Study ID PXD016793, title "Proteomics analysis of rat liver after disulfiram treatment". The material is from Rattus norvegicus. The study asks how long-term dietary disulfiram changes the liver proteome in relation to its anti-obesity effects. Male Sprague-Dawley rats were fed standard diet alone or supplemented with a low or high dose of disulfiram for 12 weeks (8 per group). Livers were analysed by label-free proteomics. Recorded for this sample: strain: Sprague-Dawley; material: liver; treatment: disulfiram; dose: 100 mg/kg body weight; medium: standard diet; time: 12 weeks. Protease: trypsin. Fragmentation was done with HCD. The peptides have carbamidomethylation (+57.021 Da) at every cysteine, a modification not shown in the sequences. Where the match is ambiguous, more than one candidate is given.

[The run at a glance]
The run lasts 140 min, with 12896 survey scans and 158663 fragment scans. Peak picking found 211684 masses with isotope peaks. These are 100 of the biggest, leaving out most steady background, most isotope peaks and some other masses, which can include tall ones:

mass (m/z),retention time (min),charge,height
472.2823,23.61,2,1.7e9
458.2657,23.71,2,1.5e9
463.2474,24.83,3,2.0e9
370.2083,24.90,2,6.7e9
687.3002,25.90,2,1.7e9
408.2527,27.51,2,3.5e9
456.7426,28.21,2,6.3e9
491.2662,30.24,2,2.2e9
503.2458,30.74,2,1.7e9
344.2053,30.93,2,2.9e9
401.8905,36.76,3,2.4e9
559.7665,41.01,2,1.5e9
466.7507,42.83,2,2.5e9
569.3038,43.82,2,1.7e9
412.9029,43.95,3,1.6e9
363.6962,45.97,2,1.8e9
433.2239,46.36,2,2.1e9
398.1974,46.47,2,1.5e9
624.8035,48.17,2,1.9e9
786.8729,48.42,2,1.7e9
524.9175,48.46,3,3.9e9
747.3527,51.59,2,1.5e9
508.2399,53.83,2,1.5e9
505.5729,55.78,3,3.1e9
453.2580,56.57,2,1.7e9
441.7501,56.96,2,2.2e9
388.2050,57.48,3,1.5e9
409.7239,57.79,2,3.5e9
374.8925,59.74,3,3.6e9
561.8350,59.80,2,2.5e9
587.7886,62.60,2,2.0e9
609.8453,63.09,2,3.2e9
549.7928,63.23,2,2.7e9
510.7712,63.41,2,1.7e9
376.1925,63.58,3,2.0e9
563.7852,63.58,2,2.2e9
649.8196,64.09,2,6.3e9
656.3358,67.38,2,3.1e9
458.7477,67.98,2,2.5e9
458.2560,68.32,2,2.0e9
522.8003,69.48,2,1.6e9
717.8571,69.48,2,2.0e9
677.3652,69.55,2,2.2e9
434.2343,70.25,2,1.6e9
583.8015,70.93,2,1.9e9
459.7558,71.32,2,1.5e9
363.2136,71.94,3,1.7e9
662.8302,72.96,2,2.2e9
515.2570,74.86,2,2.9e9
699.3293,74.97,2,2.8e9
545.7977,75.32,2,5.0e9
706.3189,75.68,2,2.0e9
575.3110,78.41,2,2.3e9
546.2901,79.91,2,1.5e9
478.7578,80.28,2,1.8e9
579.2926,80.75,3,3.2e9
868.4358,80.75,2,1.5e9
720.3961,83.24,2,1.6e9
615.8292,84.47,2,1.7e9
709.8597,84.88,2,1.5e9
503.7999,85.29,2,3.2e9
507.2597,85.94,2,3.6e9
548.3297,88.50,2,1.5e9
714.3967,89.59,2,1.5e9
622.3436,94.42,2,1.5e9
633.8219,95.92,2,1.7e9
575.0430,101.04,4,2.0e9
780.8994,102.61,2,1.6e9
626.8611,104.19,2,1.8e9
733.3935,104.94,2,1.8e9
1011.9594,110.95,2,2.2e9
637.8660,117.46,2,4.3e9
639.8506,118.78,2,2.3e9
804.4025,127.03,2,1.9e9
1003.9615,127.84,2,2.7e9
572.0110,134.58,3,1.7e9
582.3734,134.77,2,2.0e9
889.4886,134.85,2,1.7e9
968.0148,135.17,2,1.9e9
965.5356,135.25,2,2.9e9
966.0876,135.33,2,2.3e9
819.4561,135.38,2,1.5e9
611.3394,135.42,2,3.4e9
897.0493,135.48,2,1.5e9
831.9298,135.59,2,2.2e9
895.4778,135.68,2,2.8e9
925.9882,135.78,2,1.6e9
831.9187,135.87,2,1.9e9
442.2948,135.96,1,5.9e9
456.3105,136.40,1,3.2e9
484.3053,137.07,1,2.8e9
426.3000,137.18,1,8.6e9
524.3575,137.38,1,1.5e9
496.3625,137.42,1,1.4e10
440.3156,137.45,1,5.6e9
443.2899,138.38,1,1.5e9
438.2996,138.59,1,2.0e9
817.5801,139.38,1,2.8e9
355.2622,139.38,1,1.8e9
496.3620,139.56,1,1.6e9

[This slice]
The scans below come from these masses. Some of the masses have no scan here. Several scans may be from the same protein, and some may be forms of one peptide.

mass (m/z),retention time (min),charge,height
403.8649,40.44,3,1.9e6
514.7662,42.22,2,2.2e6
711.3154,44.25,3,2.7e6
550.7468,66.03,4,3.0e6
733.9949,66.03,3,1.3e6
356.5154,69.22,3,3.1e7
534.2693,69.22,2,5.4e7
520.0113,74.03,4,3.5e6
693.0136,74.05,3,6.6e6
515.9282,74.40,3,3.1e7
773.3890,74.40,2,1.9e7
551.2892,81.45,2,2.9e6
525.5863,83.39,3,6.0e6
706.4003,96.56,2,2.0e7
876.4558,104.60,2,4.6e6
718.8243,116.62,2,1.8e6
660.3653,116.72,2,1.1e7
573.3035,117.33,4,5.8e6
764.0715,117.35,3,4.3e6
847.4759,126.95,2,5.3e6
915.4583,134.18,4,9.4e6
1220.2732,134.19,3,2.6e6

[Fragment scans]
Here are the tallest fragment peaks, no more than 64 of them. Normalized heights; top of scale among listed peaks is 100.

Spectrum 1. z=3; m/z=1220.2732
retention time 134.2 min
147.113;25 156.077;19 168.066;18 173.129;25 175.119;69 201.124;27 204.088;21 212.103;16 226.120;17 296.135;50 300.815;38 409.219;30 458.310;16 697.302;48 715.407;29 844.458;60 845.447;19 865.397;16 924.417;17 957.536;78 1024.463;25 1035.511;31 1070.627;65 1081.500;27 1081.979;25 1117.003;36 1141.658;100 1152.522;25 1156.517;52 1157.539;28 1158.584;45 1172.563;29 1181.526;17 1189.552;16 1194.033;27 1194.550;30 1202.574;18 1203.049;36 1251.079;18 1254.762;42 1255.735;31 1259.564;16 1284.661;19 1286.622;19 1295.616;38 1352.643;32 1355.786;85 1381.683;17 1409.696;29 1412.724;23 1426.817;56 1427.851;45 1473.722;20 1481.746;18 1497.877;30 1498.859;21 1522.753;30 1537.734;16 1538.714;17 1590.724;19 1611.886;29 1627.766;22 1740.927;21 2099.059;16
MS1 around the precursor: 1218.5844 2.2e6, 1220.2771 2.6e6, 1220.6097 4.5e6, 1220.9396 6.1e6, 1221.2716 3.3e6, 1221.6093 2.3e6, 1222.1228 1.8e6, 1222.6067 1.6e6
Proposed peptide: SAHLCQPAGIHICDGTEAENAATLALLEEQGLIR, 99%
Interpreted peaks:
| m/z | ion |
|---|---|
| 175.119 | y1 |
| 226.120 | internal-QP |
| 296.135 | b3 |
| 409.219 | b4 |
| 458.310 | y4 |
| 697.302 | b6 |
| 715.407 | y6 |
| 844.458 | y7 |
| 865.397 | b8 |
| 924.417 | b17++ |
| 957.536 | y8 |
| 1024.463 | b19++ |
| 1035.511 | b10 |
| 1070.627 | y9 |
| 1117.003 | b21++ |
| 1141.658 | y10 |
| 1152.522 | b22++ |
| 1172.563 | b11 |
| 1194.033 | b23-H2O++ |
| 1203.049 | b23++ |
| 1251.079 | b24-NH3++ |
| 1254.762 | y11 |
| 1259.564 | b24++ |
| 1355.786 | y12 |
| 1426.817 | y13 |
| 1481.746 | y28++ |
| 1497.877 | y14 |
| 1611.886 | y15 |
| 1740.927 | y16 |
| 2099.059 | y20 |

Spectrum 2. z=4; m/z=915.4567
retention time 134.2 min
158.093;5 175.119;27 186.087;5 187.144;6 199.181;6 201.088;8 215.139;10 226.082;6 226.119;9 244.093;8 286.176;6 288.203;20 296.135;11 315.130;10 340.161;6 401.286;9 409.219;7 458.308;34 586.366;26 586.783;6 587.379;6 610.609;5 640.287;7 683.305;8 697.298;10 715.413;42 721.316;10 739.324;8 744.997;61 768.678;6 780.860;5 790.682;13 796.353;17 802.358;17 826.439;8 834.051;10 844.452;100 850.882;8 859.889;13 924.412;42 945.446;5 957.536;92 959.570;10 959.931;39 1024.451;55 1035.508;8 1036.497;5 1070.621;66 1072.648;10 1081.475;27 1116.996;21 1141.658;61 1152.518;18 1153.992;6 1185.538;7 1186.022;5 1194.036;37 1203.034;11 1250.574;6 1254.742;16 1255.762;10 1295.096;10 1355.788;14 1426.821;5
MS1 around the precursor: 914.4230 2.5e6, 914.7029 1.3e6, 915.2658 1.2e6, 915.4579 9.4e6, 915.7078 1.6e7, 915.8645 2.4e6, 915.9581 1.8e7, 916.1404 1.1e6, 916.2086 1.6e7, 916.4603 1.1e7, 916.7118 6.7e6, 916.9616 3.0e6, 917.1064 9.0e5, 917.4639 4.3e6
The same neutral mass as scan 1, at another charge and at about the same time. The peaks in common include scan 1's y6, y7, y8, y9, y10, y11, y12 and y13.
Proposed peptide: SAHLCQPAGIHICDGTEAENAATLALLEEQGLIR, 99%
Interpreted peaks:
| m/z | ion |
|---|---|
| 158.093 | y1-NH3 |
| 175.119 | y1 |
| 186.087 | internal-NA |
| 187.144 | internal-TL-CO |
| 201.088 | internal-EA |
| 215.139 | internal-TL |
| 226.082 | internal-EN-H2O |
| 226.119 | internal-QP |
| 244.093 | internal-EN |
| 286.176 | internal-ATL |
| 288.203 | y2 |
| 296.135 | b3 |
| 315.130 | internal-AEN |
| 401.286 | y3 |
| 409.219 | b4 |
| 458.308 | y4 |
| 586.366 | y5 |
| 586.783 | b11++ |
| 640.287 | b18+++ |
| 683.305 | b19+++ |
| 715.413 | y6 |
| 721.316 | b20+++ |
| 744.997 | b21+++ |
| 768.678 | b22+++ |
| 780.860 | b14++ |
| 802.358 | b23+++ |
| 826.439 | y7-H2O |
| 844.452 | y7 |
| 850.882 | b16-H2O++ |
| 859.889 | b16++ |
| 924.412 | b17++ |
| 957.536 | y8 |
| 959.931 | b18++ |
| 1024.451 | b19++ |
| 1035.508 | b10 |
| 1070.621 | y9 |
| 1081.475 | b20++ |
| 1116.996 | b21++ |
| 1141.658 | y10 |
| 1152.518 | b22++ |
| 1194.036 | b23-H2O++ |
| 1203.034 | b23++ |
| 1250.574 | b24-H2O++ |
| 1254.742 | y11 |
| 1295.096 | b25++ |
| 1355.788 | y12 |
| 1426.821 | y13 |

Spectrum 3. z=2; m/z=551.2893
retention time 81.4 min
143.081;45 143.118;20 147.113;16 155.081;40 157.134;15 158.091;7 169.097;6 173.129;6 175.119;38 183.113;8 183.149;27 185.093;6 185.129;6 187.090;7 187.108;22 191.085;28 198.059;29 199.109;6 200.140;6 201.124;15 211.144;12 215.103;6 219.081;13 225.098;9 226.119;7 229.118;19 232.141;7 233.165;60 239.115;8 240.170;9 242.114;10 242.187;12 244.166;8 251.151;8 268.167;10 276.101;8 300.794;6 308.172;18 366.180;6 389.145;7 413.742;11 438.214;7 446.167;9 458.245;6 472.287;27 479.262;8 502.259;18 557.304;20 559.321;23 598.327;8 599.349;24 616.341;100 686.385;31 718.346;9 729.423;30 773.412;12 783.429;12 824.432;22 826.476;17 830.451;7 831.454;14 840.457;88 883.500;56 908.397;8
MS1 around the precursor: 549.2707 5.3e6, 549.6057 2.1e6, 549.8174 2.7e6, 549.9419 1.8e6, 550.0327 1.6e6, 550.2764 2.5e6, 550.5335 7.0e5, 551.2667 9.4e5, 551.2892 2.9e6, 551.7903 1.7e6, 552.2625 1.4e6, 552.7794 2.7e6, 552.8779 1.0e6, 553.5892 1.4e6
Proposed peptide: SMGPLGSPLSR, 99%
Interpreted peaks:
| m/z | ion |
|---|---|
| 158.091 | y1-NH3 |
| 175.119 | y1 |
| 191.085 | a2 |
| 219.081 | b2 |
| 242.114 | internal-GSP |
| 268.167 | internal-GPL |
| 276.101 | b3 |
| 413.742 | y8++ |
| 472.287 | y4 |
| 559.321 | y5 |
| 598.327 | y6-H2O |
| 616.341 | y6 |
| 729.423 | y7 |
| 826.476 | y8 |
| 883.500 | y9 |

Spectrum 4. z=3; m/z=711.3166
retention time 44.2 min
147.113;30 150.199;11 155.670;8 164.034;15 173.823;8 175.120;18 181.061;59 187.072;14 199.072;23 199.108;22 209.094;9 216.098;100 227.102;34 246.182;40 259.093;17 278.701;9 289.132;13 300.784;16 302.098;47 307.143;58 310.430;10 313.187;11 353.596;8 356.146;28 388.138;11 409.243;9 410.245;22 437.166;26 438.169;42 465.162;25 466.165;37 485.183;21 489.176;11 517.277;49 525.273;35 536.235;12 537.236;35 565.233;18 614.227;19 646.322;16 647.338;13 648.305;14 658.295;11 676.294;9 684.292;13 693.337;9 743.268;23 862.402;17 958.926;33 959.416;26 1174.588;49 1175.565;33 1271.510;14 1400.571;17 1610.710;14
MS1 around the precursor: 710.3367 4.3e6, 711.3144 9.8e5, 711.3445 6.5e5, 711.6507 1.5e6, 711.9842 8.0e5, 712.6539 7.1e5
Proposed peptide: SQPEEEEEPSKTDEPICK, 90%
Interpreted peaks:
| m/z | ion |
|---|---|
| 147.113 | y1 |
| 199.072 | b2-NH3 |
| 216.098 | b2 |
| 289.132 | y2-H2O |
| 307.143 | y2 |
| 313.187 | internal-PSK |
| 356.146 | internal-PEE |
| 388.138 | internal-EEE |
| 517.277 | y4 |
| 614.227 | internal-PEEEE |
| 646.322 | y5 |
| 743.268 | internal-PEEEEE |
| 862.402 | y7 |
| 958.926 | y16++ |
| 1174.588 | y10 |

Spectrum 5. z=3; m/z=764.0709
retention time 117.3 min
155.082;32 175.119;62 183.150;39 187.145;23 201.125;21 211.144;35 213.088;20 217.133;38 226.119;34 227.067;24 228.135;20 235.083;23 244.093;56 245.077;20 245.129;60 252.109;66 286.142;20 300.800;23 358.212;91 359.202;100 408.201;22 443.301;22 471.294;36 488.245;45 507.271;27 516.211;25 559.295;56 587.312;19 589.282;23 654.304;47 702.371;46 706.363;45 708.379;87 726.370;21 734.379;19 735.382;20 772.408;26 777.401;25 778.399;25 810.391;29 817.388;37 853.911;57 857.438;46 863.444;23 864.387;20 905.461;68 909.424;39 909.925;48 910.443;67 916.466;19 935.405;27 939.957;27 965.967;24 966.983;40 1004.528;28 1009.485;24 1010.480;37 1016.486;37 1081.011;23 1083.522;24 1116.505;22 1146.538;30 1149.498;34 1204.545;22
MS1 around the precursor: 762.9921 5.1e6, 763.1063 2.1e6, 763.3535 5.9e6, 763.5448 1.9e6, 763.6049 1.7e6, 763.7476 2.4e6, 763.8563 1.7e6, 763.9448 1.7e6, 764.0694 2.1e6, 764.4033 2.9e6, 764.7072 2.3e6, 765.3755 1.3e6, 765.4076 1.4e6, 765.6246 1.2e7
Proposed peptide: IPFLLSGTSYKDLM[Oxidation]PHDLAR, 90%
Interpreted peaks:
| m/z | ion |
|---|---|
| 175.119 | y1 |
| 183.150 | a2 |
| 211.144 | b2 |
| 358.212 | b3 |
| 443.301 | a4 |
| 471.294 | b4 |
| 708.379 | y6 |
| 726.370 | y19+++ |
| 778.399 | y14-CH4SO++ |
| 810.391 | y14++ |
| 853.911 | y15++ |
| 910.443 | y16++ |
| 966.983 | y17++ |
| 1083.522 | y9 |

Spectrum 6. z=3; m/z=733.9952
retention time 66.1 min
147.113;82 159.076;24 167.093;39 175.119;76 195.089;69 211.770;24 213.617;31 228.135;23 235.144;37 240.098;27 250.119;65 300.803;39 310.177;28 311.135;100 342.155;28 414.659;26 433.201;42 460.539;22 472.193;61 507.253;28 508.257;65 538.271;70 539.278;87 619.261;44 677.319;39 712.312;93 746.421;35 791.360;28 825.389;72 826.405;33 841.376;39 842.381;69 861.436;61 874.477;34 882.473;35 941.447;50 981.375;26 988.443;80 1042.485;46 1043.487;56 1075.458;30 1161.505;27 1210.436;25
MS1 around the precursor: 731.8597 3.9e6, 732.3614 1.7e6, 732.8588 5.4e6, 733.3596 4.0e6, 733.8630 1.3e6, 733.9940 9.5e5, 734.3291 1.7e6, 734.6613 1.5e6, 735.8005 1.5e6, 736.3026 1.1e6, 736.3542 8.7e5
Proposed peptide: NYGHFPGTNSHYLGGCQYK, 90%
Interpreted peaks:
| m/z | ion |
|---|---|
| 147.113 | y1 |
| 228.135 | internal-LGG |
| 250.119 | a2 |
| 310.177 | y2 |
| 342.155 | internal-GHF |
| 472.193 | b4 |
| 619.261 | b5 |
| 712.312 | y6 |
| 791.360 | y14++ |
| 825.389 | y7 |
| 988.443 | b9 |
| 1075.458 | b10 |

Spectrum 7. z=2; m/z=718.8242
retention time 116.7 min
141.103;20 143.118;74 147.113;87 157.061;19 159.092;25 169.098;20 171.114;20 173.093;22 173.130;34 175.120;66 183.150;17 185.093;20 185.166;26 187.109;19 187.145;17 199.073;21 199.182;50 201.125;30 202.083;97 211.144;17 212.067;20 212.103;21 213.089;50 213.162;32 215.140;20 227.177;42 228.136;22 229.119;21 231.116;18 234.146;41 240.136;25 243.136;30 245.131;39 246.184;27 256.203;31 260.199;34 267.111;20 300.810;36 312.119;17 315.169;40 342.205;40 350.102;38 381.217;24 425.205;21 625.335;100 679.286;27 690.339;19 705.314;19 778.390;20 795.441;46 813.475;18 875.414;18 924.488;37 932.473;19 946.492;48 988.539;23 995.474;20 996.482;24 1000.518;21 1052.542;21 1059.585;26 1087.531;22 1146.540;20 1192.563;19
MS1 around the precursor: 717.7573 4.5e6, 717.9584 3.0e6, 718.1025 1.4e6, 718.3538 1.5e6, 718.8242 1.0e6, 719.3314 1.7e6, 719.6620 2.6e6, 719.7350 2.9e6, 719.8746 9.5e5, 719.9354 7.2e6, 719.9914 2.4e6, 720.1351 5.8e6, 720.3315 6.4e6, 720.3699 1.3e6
Proposed peptide: SDM[Oxidation]YEGLPFFSK, 99%
Interpreted peaks:
| m/z | ion |
|---|---|
| 147.113 | y1 |
| 234.146 | y2 |
| 350.102 | b3 |
| 381.217 | y3 |
| 625.335 | y5 |
| 795.441 | y7 |
| 924.488 | y8 |
| 1087.531 | y9 |

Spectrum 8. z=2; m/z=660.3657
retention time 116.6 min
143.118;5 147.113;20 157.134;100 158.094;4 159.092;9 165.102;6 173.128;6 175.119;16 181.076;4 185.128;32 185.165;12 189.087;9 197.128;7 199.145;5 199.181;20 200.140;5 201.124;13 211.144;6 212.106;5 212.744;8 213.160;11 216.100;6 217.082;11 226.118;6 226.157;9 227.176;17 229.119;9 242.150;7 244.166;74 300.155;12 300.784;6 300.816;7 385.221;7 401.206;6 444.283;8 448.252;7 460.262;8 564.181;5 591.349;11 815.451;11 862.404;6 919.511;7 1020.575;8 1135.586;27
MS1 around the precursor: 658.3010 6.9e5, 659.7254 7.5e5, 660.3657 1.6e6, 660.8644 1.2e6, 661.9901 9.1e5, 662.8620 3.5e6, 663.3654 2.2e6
Proposed peptide: AIDTSQLFSIPK, 99%
Interpreted peaks:
| m/z | ion |
|---|---|
| 147.113 | y1 |
| 157.134 | a2 |
| 173.128 | internal-SI-CO |
| 185.128 | b2 |
| 189.087 | internal-TS |
| 201.124 | internal-SI |
| 211.144 | internal-IP |
| 216.100 | internal-SQ |
| 217.082 | internal-DT |
| 226.157 | y2-H2O |
| 229.119 | internal-ID |
| 242.150 | internal-QL |
| 244.166 | y2 |
| 300.155 | b3 |
| 401.206 | b4 |
| 444.283 | y4 |
| 460.262 | y8++ |
| 591.349 | y5 |
| 919.511 | y8 |
| 1020.575 | y9 |
| 1135.586 | y10 |

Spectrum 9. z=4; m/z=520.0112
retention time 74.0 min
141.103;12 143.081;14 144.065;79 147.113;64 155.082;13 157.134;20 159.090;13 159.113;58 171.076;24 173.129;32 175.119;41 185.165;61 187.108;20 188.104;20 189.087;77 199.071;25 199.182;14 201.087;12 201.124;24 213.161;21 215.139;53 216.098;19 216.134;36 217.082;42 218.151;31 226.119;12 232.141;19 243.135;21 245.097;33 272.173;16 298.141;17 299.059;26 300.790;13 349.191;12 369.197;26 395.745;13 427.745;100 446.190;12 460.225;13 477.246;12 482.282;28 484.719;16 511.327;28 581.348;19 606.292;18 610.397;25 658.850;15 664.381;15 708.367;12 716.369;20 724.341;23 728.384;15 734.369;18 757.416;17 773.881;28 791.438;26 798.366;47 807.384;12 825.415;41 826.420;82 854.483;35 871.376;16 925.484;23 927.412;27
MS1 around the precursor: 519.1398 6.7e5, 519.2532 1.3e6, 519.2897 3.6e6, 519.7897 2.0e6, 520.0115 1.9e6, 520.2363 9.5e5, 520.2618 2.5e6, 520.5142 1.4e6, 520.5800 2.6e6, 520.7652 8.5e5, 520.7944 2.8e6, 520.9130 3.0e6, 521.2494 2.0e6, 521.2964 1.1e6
Proposed peptide: DTVSKDN[Deamidated]GIRPSSLEQMAK, 95%
Interpreted peaks:
| m/z | ion |
|---|---|
| 147.113 | y1 |
| 189.087 | a2 |
| 199.071 | b2-H2O |
| 201.124 | y2-NH3 |
| 217.082 | b2 |
| 218.151 | y2 |
| 298.141 | b3-H2O |
| 349.191 | y3 |
| 446.190 | internal-SKDN[Deamidated] |
| 460.225 | y4-NH3 |
| 477.246 | y4 |
| 606.292 | y5 |
| 658.850 | y12++ |
| 716.369 | y13++ |
| 773.881 | y14++ |

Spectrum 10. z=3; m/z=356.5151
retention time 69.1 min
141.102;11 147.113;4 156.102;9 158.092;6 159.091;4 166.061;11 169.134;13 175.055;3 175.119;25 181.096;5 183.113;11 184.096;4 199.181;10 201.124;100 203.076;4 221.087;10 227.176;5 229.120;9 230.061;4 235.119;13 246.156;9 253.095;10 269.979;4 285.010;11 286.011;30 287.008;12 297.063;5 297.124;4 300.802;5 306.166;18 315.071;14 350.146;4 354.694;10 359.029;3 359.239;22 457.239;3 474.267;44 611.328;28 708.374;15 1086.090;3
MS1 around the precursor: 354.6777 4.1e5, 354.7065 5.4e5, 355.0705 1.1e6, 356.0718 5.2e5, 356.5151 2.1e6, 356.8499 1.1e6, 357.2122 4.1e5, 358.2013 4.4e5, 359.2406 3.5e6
Proposed peptide: DLMPHDLAR, 99%
Interpreted peaks:
| m/z | ion |
|---|---|
| 158.092 | y1-NH3 |
| 175.119 | y1 |
| 201.124 | a2 |
| 229.120 | b2 |
| 235.119 | internal-PH |
| 246.156 | y2 |
| 253.095 | internal-HD |
| 306.166 | y5++ |
| 350.146 | internal-PHD |
| 354.694 | y6++ |
| 359.239 | y3 |
| 457.239 | y4-NH3 |
| 474.267 | y4 |
| 611.328 | y5 |
| 708.374 | y6 |

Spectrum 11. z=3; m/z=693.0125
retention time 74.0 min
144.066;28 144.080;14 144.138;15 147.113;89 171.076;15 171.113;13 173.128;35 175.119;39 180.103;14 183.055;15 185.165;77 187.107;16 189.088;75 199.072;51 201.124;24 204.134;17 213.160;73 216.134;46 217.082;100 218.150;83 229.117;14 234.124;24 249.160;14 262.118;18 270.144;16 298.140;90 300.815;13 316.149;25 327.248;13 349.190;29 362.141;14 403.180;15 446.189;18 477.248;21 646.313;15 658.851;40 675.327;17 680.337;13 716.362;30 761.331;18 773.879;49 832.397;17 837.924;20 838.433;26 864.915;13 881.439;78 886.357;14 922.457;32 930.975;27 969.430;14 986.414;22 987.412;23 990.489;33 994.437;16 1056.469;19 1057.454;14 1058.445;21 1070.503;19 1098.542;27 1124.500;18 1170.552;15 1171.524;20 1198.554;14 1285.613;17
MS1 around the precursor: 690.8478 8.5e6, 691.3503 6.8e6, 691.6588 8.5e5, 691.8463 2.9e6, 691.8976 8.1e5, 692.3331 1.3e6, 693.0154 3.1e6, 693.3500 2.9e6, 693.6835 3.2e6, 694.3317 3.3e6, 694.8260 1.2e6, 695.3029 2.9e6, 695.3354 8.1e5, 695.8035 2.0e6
The same neutral mass as scan 9, in a different charge state and at about the same time. Recurring here: scan 9's b2, y1, y2, y3, y4, y12++, y13++ and y14++.
Proposed peptide: DTVSKDN[Deamidated]GIRPSSLEQMAK, 99%
Interpreted peaks:
| m/z | ion |
|---|---|
| 147.113 | y1 |
| 171.113 | internal-GI |
| 187.107 | internal-VS |
| 189.088 | a2 |
| 199.072 | b2-H2O |
| 201.124 | y2-NH3 |
| 216.134 | internal-SK |
| 217.082 | b2 |
| 218.150 | y2 |
| 298.140 | b3-H2O |
| 316.149 | b3 |
| 349.190 | y3 |
| 403.180 | b4 |
| 446.189 | internal-SKDN[Deamidated] |
| 477.248 | y4 |
| 658.851 | y12++ |
| 716.362 | y13++ |
| 761.331 | b7 |
| 773.879 | y14++ |
| 837.924 | y15++ |
| 838.433 | y15++ isotope |
| 864.915 | b16++ |
| 881.439 | y16++ |
| 922.457 | y17-NH3++ |
| 930.975 | y17++ |
| 990.489 | y9 |
| 1070.503 | b10-NH3 |

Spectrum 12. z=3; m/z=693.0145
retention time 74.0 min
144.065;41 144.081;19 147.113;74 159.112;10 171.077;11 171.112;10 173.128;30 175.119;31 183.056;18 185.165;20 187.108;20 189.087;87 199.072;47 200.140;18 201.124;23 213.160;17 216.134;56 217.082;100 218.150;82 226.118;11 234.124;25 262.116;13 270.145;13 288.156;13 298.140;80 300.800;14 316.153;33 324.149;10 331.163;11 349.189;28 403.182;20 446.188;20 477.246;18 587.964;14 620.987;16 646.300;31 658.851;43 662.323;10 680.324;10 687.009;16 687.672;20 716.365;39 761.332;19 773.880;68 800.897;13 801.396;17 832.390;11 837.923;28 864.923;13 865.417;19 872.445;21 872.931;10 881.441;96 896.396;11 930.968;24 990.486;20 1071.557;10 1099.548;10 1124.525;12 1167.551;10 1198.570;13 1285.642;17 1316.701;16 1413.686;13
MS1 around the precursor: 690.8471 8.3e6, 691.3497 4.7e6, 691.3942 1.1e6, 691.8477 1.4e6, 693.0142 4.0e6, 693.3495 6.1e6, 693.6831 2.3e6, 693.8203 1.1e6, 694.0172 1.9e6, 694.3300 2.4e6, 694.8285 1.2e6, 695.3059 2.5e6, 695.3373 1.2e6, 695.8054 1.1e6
The same neutral mass as scan 9, at another charge and at about the same time. Recurring here: scan 9's b2, y1, y2, y3, y4, y12++, y13++ and y14++.
Proposed peptide: DTVSKDN[Deamidated]GIRPSSLEQMAK, 99%
Interpreted peaks:
| m/z | ion |
|---|---|
| 147.113 | y1 |
| 159.112 | internal-VS-CO |
| 171.112 | internal-GI |
| 187.108 | internal-VS |
| 189.087 | a2 |
| 199.072 | b2-H2O |
| 200.140 | y2-H2O |
| 201.124 | y2-NH3 |
| 216.134 | internal-SK |
| 217.082 | b2 |
| 218.150 | y2 |
| 288.156 | a3 |
| 298.140 | b3-H2O |
| 316.153 | b3 |
| 331.163 | internal-SKD |
| 349.189 | y3 |
| 403.182 | b4 |
| 446.188 | internal-SKDN[Deamidated] |
| 477.246 | y4 |
| 587.964 | y16+++ |
| 620.987 | y17+++ |
| 646.300 | b6 |
| 658.851 | y12++ |
| 687.009 | prec-H2O+++ |
| 716.365 | y13++ |
| 761.332 | b7 |
| 773.880 | y14++ |
| 800.897 | b15++ |
| 801.396 | b15++ isotope |
| 837.923 | y15++ |
| 864.923 | b16++ |
| 865.417 | b16++ isotope |
| 872.445 | y16-H2O++ |
| 872.931 | y16-NH3++ |
| 881.441 | y16++ |
| 930.968 | y17++ |
| 990.486 | y9 |
| 1167.551 | b11-NH3 |
| 1316.701 | y12 |

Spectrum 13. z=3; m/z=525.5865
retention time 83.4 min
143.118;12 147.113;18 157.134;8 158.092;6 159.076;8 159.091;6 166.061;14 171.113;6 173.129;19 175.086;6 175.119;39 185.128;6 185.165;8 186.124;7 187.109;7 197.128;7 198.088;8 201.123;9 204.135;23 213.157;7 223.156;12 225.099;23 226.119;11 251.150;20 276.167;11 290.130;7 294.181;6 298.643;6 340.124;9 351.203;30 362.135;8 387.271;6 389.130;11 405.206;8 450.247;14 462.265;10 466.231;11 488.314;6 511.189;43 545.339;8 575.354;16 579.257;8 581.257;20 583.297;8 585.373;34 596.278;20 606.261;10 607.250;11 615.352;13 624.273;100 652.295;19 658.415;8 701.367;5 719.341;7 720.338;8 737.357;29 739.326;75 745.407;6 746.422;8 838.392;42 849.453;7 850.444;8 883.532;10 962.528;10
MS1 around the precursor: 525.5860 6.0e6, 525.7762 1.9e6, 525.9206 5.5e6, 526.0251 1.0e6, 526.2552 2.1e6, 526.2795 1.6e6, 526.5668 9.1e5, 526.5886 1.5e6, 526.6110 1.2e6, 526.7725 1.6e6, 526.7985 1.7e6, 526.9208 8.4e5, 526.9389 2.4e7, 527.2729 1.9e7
Proposed peptide: SHDGNLLVSADDFGK, 99%
Interpreted peaks:
| m/z | ion |
|---|---|
| 147.113 | y1 |
| 159.076 | internal-SA |
| 186.124 | y2-H2O |
| 187.109 | y2-NH3 |
| 204.135 | y2 |
| 225.099 | b2 |
| 340.124 | b3 |
| 351.203 | y3 |
| 389.130 | internal-SADD |
| 466.231 | y4 |
| 511.189 | b5 |
| 581.257 | y5 |
| 596.278 | a6 |
| 606.261 | b6-H2O |
| 607.250 | b6-NH3 |
| 624.273 | b6 |
| 652.295 | y6 |
| 719.341 | b7-H2O |
| 720.338 | b7-NH3 |
| 737.357 | b7 |
| 739.326 | y7 |
| 838.392 | y8 |

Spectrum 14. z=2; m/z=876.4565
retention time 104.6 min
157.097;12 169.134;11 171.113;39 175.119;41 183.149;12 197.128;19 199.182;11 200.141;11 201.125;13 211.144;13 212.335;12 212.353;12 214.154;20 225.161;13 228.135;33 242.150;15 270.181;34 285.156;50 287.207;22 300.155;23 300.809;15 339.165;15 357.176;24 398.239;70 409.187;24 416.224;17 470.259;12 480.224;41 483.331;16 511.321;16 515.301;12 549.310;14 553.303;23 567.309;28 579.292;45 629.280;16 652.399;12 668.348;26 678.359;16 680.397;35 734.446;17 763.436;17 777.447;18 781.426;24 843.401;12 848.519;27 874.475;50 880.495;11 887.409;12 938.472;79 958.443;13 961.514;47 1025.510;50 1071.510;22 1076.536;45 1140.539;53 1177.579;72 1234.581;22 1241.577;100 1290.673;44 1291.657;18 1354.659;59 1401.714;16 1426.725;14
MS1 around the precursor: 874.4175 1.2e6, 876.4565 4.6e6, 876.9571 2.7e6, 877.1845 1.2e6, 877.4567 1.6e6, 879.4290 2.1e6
Proposed peptide: IGVQLTDSPYVVASM[Oxidation]R, 99%
Interpreted peaks:
| m/z | ion |
|---|---|
| 171.113 | b2 |
| 175.119 | y1 |
| 270.181 | b3 |
| 285.156 | internal-GVQ |
| 398.239 | b4 |
| 409.187 | y3 |
| 416.224 | y4-CH4SO |
| 480.224 | y4 |
| 483.331 | a5 |
| 511.321 | b5 |
| 579.292 | y5 |
| 678.359 | y6 |
| 874.475 | y8-CH4SO |
| 938.472 | y8 |
| 961.514 | y9-CH4SO |
| 1025.510 | y9 |
| 1076.536 | y10-CH4SO |
| 1140.539 | y10 |
| 1177.579 | y11-CH4SO |
| 1241.577 | y11 |
| 1290.673 | y12-CH4SO |
| 1354.659 | y12 |

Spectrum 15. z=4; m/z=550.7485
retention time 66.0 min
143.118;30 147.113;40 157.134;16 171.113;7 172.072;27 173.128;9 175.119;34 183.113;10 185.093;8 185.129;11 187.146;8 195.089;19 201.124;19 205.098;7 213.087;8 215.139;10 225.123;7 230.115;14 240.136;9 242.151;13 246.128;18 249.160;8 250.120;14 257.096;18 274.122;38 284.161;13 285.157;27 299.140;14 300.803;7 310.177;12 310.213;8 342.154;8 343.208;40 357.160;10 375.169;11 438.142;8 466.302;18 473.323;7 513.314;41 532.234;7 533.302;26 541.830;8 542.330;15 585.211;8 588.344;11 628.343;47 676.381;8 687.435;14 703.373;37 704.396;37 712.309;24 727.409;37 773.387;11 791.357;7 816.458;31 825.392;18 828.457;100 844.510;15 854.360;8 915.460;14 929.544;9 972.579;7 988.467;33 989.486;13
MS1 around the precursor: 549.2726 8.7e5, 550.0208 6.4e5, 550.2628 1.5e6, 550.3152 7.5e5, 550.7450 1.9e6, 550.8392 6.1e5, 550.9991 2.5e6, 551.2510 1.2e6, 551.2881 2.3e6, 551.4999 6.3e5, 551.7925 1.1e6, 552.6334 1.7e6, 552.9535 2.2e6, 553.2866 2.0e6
The same neutral mass as scan 6, in a different charge state and at about the same time. The peaks in common include that scan's y1, y2, y6, y7 and y14++.
Proposed peptide: NYGHFPGTNSHYLGGCQYK, 90%
Interpreted peaks:
| m/z | ion |
|---|---|
| 147.113 | y1 |
| 250.120 | a2 |
| 310.177 | y2 |
| 712.309 | y6 |
| 791.357 | y14++ |
| 825.392 | y7 |

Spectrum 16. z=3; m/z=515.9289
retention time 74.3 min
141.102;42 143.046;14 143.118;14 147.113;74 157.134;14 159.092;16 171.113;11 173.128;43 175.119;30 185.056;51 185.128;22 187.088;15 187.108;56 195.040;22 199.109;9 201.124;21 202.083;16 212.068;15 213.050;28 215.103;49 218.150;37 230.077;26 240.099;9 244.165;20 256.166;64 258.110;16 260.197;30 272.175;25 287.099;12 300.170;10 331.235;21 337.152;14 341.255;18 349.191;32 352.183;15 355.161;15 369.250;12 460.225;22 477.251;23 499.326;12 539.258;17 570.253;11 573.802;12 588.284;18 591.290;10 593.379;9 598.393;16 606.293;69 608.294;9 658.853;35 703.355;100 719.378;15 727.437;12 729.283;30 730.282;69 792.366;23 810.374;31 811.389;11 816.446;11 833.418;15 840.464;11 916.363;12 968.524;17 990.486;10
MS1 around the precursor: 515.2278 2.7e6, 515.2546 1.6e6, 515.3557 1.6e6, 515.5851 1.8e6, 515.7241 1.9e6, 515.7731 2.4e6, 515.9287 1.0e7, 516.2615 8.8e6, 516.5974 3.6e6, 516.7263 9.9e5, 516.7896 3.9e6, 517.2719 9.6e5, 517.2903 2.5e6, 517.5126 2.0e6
Compared with scan 11, the neutral mass is about 531.25 Da lighter. The peaks in common include scan 11's y1, y2, y3, y4, y9 and y12++. Shifted by that mass: scan 11's b7 to 230.077 (b2 here).
Proposed peptide: DNGIRPSSLEQMAK, 99%
Interpreted peaks:
| m/z | ion |
|---|---|
| 147.113 | y1 |
| 201.124 | y2-NH3 |
| 202.083 | a2 |
| 212.068 | b2-H2O |
| 213.050 | b2-NH3 |
| 218.150 | y2 |
| 230.077 | b2 |
| 287.099 | b3 |
| 349.191 | y3 |
| 460.225 | y4-NH3 |
| 477.251 | y4 |
| 539.258 | b5-NH3 |
| 573.802 | y10++ |
| 588.284 | y5-H2O |
| 606.293 | y5 |
| 658.853 | y12++ |
| 719.378 | y6 |
| 810.374 | b8-NH3 |
| 990.486 | y9 |

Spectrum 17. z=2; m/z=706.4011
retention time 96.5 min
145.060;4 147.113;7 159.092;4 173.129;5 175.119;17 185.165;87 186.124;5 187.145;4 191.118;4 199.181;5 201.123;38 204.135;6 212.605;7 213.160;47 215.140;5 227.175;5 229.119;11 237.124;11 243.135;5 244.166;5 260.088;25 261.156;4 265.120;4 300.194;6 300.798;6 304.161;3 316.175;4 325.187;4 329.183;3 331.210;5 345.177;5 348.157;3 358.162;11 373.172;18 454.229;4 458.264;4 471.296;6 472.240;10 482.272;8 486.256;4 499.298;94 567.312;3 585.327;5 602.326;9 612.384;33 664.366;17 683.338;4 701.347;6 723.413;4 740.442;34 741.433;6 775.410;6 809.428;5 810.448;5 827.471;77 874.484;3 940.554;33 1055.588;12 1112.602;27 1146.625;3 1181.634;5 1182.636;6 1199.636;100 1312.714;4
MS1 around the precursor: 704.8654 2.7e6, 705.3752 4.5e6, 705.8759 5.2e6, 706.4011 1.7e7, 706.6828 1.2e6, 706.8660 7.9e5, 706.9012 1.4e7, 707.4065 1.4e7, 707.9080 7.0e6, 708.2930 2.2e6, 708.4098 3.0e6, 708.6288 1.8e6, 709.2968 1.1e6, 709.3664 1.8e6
Proposed peptide: VLSGDLSQLPAGVR, 99%
Interpreted peaks:
| m/z | ion |
|---|---|
| 145.060 | internal-SG |
| 173.129 | internal-LS-CO |
| 175.119 | y1 |
| 185.165 | a2 |
| 201.123 | internal-LS |
| 213.160 | b2 |
| 229.119 | internal-DL |
| 260.088 | internal-SGD |
| 300.194 | b3 |
| 325.187 | internal-PAGV |
| 329.183 | internal-LSQ |
| 331.210 | y3 |
| 373.172 | internal-LSGD |
| 454.229 | b5-H2O |
| 472.240 | b5 |
| 482.272 | y5-NH3 |
| 499.298 | y5 |
| 567.312 | b6-H2O |
| 585.327 | b6 |
| 612.384 | y6 |
| 723.413 | y7-NH3 |
| 740.442 | y7 |
| 810.448 | y8-NH3 |
| 827.471 | y8 |
| 940.554 | y9 |
| 1055.588 | y10 |
| 1112.602 | y11 |
| 1181.634 | y12-H2O |
| 1182.636 | y12-H2O isotope |
| 1199.636 | y12 |
| 1312.714 | y13 |

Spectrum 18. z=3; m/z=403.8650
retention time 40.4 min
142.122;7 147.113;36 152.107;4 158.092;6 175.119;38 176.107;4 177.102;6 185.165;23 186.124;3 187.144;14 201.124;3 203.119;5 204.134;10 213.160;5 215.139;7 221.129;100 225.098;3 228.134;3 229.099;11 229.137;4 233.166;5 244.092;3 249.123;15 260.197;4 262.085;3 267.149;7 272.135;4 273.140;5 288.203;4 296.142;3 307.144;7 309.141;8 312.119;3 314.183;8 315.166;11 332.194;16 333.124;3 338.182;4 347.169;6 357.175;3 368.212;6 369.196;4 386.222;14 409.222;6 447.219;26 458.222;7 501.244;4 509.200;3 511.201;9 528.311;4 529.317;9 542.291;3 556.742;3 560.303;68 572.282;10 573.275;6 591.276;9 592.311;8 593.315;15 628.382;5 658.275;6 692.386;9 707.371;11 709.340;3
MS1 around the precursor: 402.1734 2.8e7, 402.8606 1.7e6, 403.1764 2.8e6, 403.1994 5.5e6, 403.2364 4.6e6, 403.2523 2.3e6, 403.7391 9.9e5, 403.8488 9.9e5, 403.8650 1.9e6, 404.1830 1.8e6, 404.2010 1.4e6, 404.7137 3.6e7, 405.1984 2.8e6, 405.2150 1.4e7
Proposed peptide: HSLYHYAYR, 90%
Interpreted peaks:
| m/z | ion |
|---|---|
| 158.092 | y1-NH3 |
| 175.119 | y1 |
| 225.098 | b2 |
| 338.182 | b3 |
| 409.222 | y3 |
| 501.244 | b4 |
| 572.282 | y4 |
| 709.340 | y5 |
Probably mixed in: TFIDQGK [z=2] - y1 147.113, y2 204.134, b2 249.123, y3 332.194, y4 447.219, y5 560.303, y6 707.371

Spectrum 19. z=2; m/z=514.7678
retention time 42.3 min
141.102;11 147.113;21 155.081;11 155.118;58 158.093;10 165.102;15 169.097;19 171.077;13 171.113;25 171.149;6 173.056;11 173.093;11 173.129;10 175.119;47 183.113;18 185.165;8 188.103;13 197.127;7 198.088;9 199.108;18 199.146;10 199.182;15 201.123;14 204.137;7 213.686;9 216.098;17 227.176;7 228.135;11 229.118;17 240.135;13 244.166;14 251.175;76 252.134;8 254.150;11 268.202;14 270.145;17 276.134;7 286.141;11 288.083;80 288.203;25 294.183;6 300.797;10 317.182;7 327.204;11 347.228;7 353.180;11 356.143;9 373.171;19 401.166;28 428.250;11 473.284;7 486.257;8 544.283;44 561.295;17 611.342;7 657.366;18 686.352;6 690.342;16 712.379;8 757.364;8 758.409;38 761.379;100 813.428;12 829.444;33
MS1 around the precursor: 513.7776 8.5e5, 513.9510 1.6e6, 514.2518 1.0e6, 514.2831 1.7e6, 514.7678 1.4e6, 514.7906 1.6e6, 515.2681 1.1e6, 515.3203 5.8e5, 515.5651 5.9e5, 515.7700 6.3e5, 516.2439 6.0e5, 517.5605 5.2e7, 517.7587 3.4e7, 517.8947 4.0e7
Proposed peptide: NTTTYTSLK, 90%
Interpreted peaks:
| m/z | ion |
|---|---|
| 147.113 | y1 |
| 188.103 | a2 |
| 198.088 | b2-H2O |
| 216.098 | b2 |
| 347.228 | y3 |
| 401.166 | b4-NH3 |
| 611.342 | y5 |
| 712.379 | y6 |
| 813.428 | y7 |

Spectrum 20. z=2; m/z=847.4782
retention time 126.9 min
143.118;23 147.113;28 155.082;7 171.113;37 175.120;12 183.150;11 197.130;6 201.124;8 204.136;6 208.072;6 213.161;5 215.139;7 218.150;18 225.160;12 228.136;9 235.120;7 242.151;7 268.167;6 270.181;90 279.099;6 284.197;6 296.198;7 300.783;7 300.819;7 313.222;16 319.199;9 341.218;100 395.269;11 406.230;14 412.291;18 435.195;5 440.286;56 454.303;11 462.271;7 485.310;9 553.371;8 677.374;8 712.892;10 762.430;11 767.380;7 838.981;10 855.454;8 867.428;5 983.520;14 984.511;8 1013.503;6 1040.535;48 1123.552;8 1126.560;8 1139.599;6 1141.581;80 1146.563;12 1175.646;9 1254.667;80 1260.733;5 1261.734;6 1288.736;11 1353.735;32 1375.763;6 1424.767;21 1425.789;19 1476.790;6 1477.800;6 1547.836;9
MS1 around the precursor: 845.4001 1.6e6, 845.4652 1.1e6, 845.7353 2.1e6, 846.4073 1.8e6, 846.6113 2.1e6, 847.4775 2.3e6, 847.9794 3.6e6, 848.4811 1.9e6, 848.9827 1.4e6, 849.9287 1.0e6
Proposed peptide: VVAALVGFLYDTGALGK, 50%
Interpreted peaks:
| m/z | ion |
|---|---|
| 147.113 | y1 |
| 204.136 | y2 |
| 242.151 | internal-VAA |
| 270.181 | b3 |
| 284.197 | internal-ALV |
| 313.222 | a4 |
| 341.218 | b4 |
| 454.303 | b5 |
| 553.371 | b6 |
| 677.374 | y13++ |
| 712.892 | y14++ |
| 1141.581 | y11 |
| 1353.735 | y13 |
| 1424.767 | y14 |
| 1477.800 | y15-H2O |
| 1547.836 | b16 |

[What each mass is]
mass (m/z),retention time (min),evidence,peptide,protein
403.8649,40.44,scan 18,HSLYHYAYR,Pnpla8
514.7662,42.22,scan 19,NTTTYTSLK,Pnpla8
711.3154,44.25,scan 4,SQPEEEEEPSKTDEPICK,Pnpla8
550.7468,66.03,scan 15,NYGHFPGTNSHYLGGCQYK,Pnpla8
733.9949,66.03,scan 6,NYGHFPGTNSHYLGGCQYK,Pnpla8
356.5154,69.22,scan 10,DLMPHDLAR,Hadhb
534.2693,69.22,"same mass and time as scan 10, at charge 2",DLMPHDLAR,Hadhb
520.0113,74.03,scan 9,DTVSKDN[Deamidated]GIRPSSLEQMAK,Hadhb
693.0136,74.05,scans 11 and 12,DTVSKDN[Deamidated]GIRPSSLEQMAK,Hadhb
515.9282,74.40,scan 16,DNGIRPSSLEQMAK,Hadhb
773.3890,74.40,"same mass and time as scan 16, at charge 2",DNGIRPSSLEQMAK,Hadhb
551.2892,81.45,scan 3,SMGPLGSPLSR,Pck2
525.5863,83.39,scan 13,SHDGNLLVSADDFGK,Eml2
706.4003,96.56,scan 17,VLSGDLSQLPAGVR,Pck2
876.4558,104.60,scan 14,IGVQLTDSPYVVASM[Oxidation]R,Pck2
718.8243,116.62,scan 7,SDM[Oxidation]YEGLPFFSK,Pnpla8
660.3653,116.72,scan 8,AIDTSQLFSIPK,Pck2
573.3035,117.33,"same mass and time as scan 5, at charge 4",IPFLLSGTSYKDLM[Oxidation]PHDLAR,Hadhb
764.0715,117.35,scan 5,IPFLLSGTSYKDLM[Oxidation]PHDLAR,Hadhb
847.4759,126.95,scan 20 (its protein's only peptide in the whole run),VVAALVGFLYDTGALGK (only a guess),"Armc5, if the peptide is right (rests on one peptide)"
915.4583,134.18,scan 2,SAHLCQPAGIHICDGTEAENAATLALLEEQGLIR,Pck2
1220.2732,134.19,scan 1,SAHLCQPAGIHICDGTEAENAATLALLEEQGLIR,Pck2

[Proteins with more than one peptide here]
- Scans 1, 2, 3, 8, 14 and 17: 5 peptides of Phosphoenolpyruvate carboxykinase [GTP], mitochondrial (Pck2, F1LQJ7). These scans cover residues 59-72, 78-111, 190-216 and 616-627 of its 667 residues.
- Scans 4, 6, 7, 15, 18 and 19: 5 peptides of Calcium-independent phospholipase A2-gamma (Pnpla8, D3ZRC4). These scans cover residues 185-193, 313-330, 576-594, 663-671 and 764-775 of its 776 residues.
- Scans 5, 9, 10, 11, 12 and 16: 4 peptides of Trifunctional enzyme subunit beta, mitochondrial (Hadhb, Q60587). These scans cover residues 63-82 and 274-292 of its 475 residues.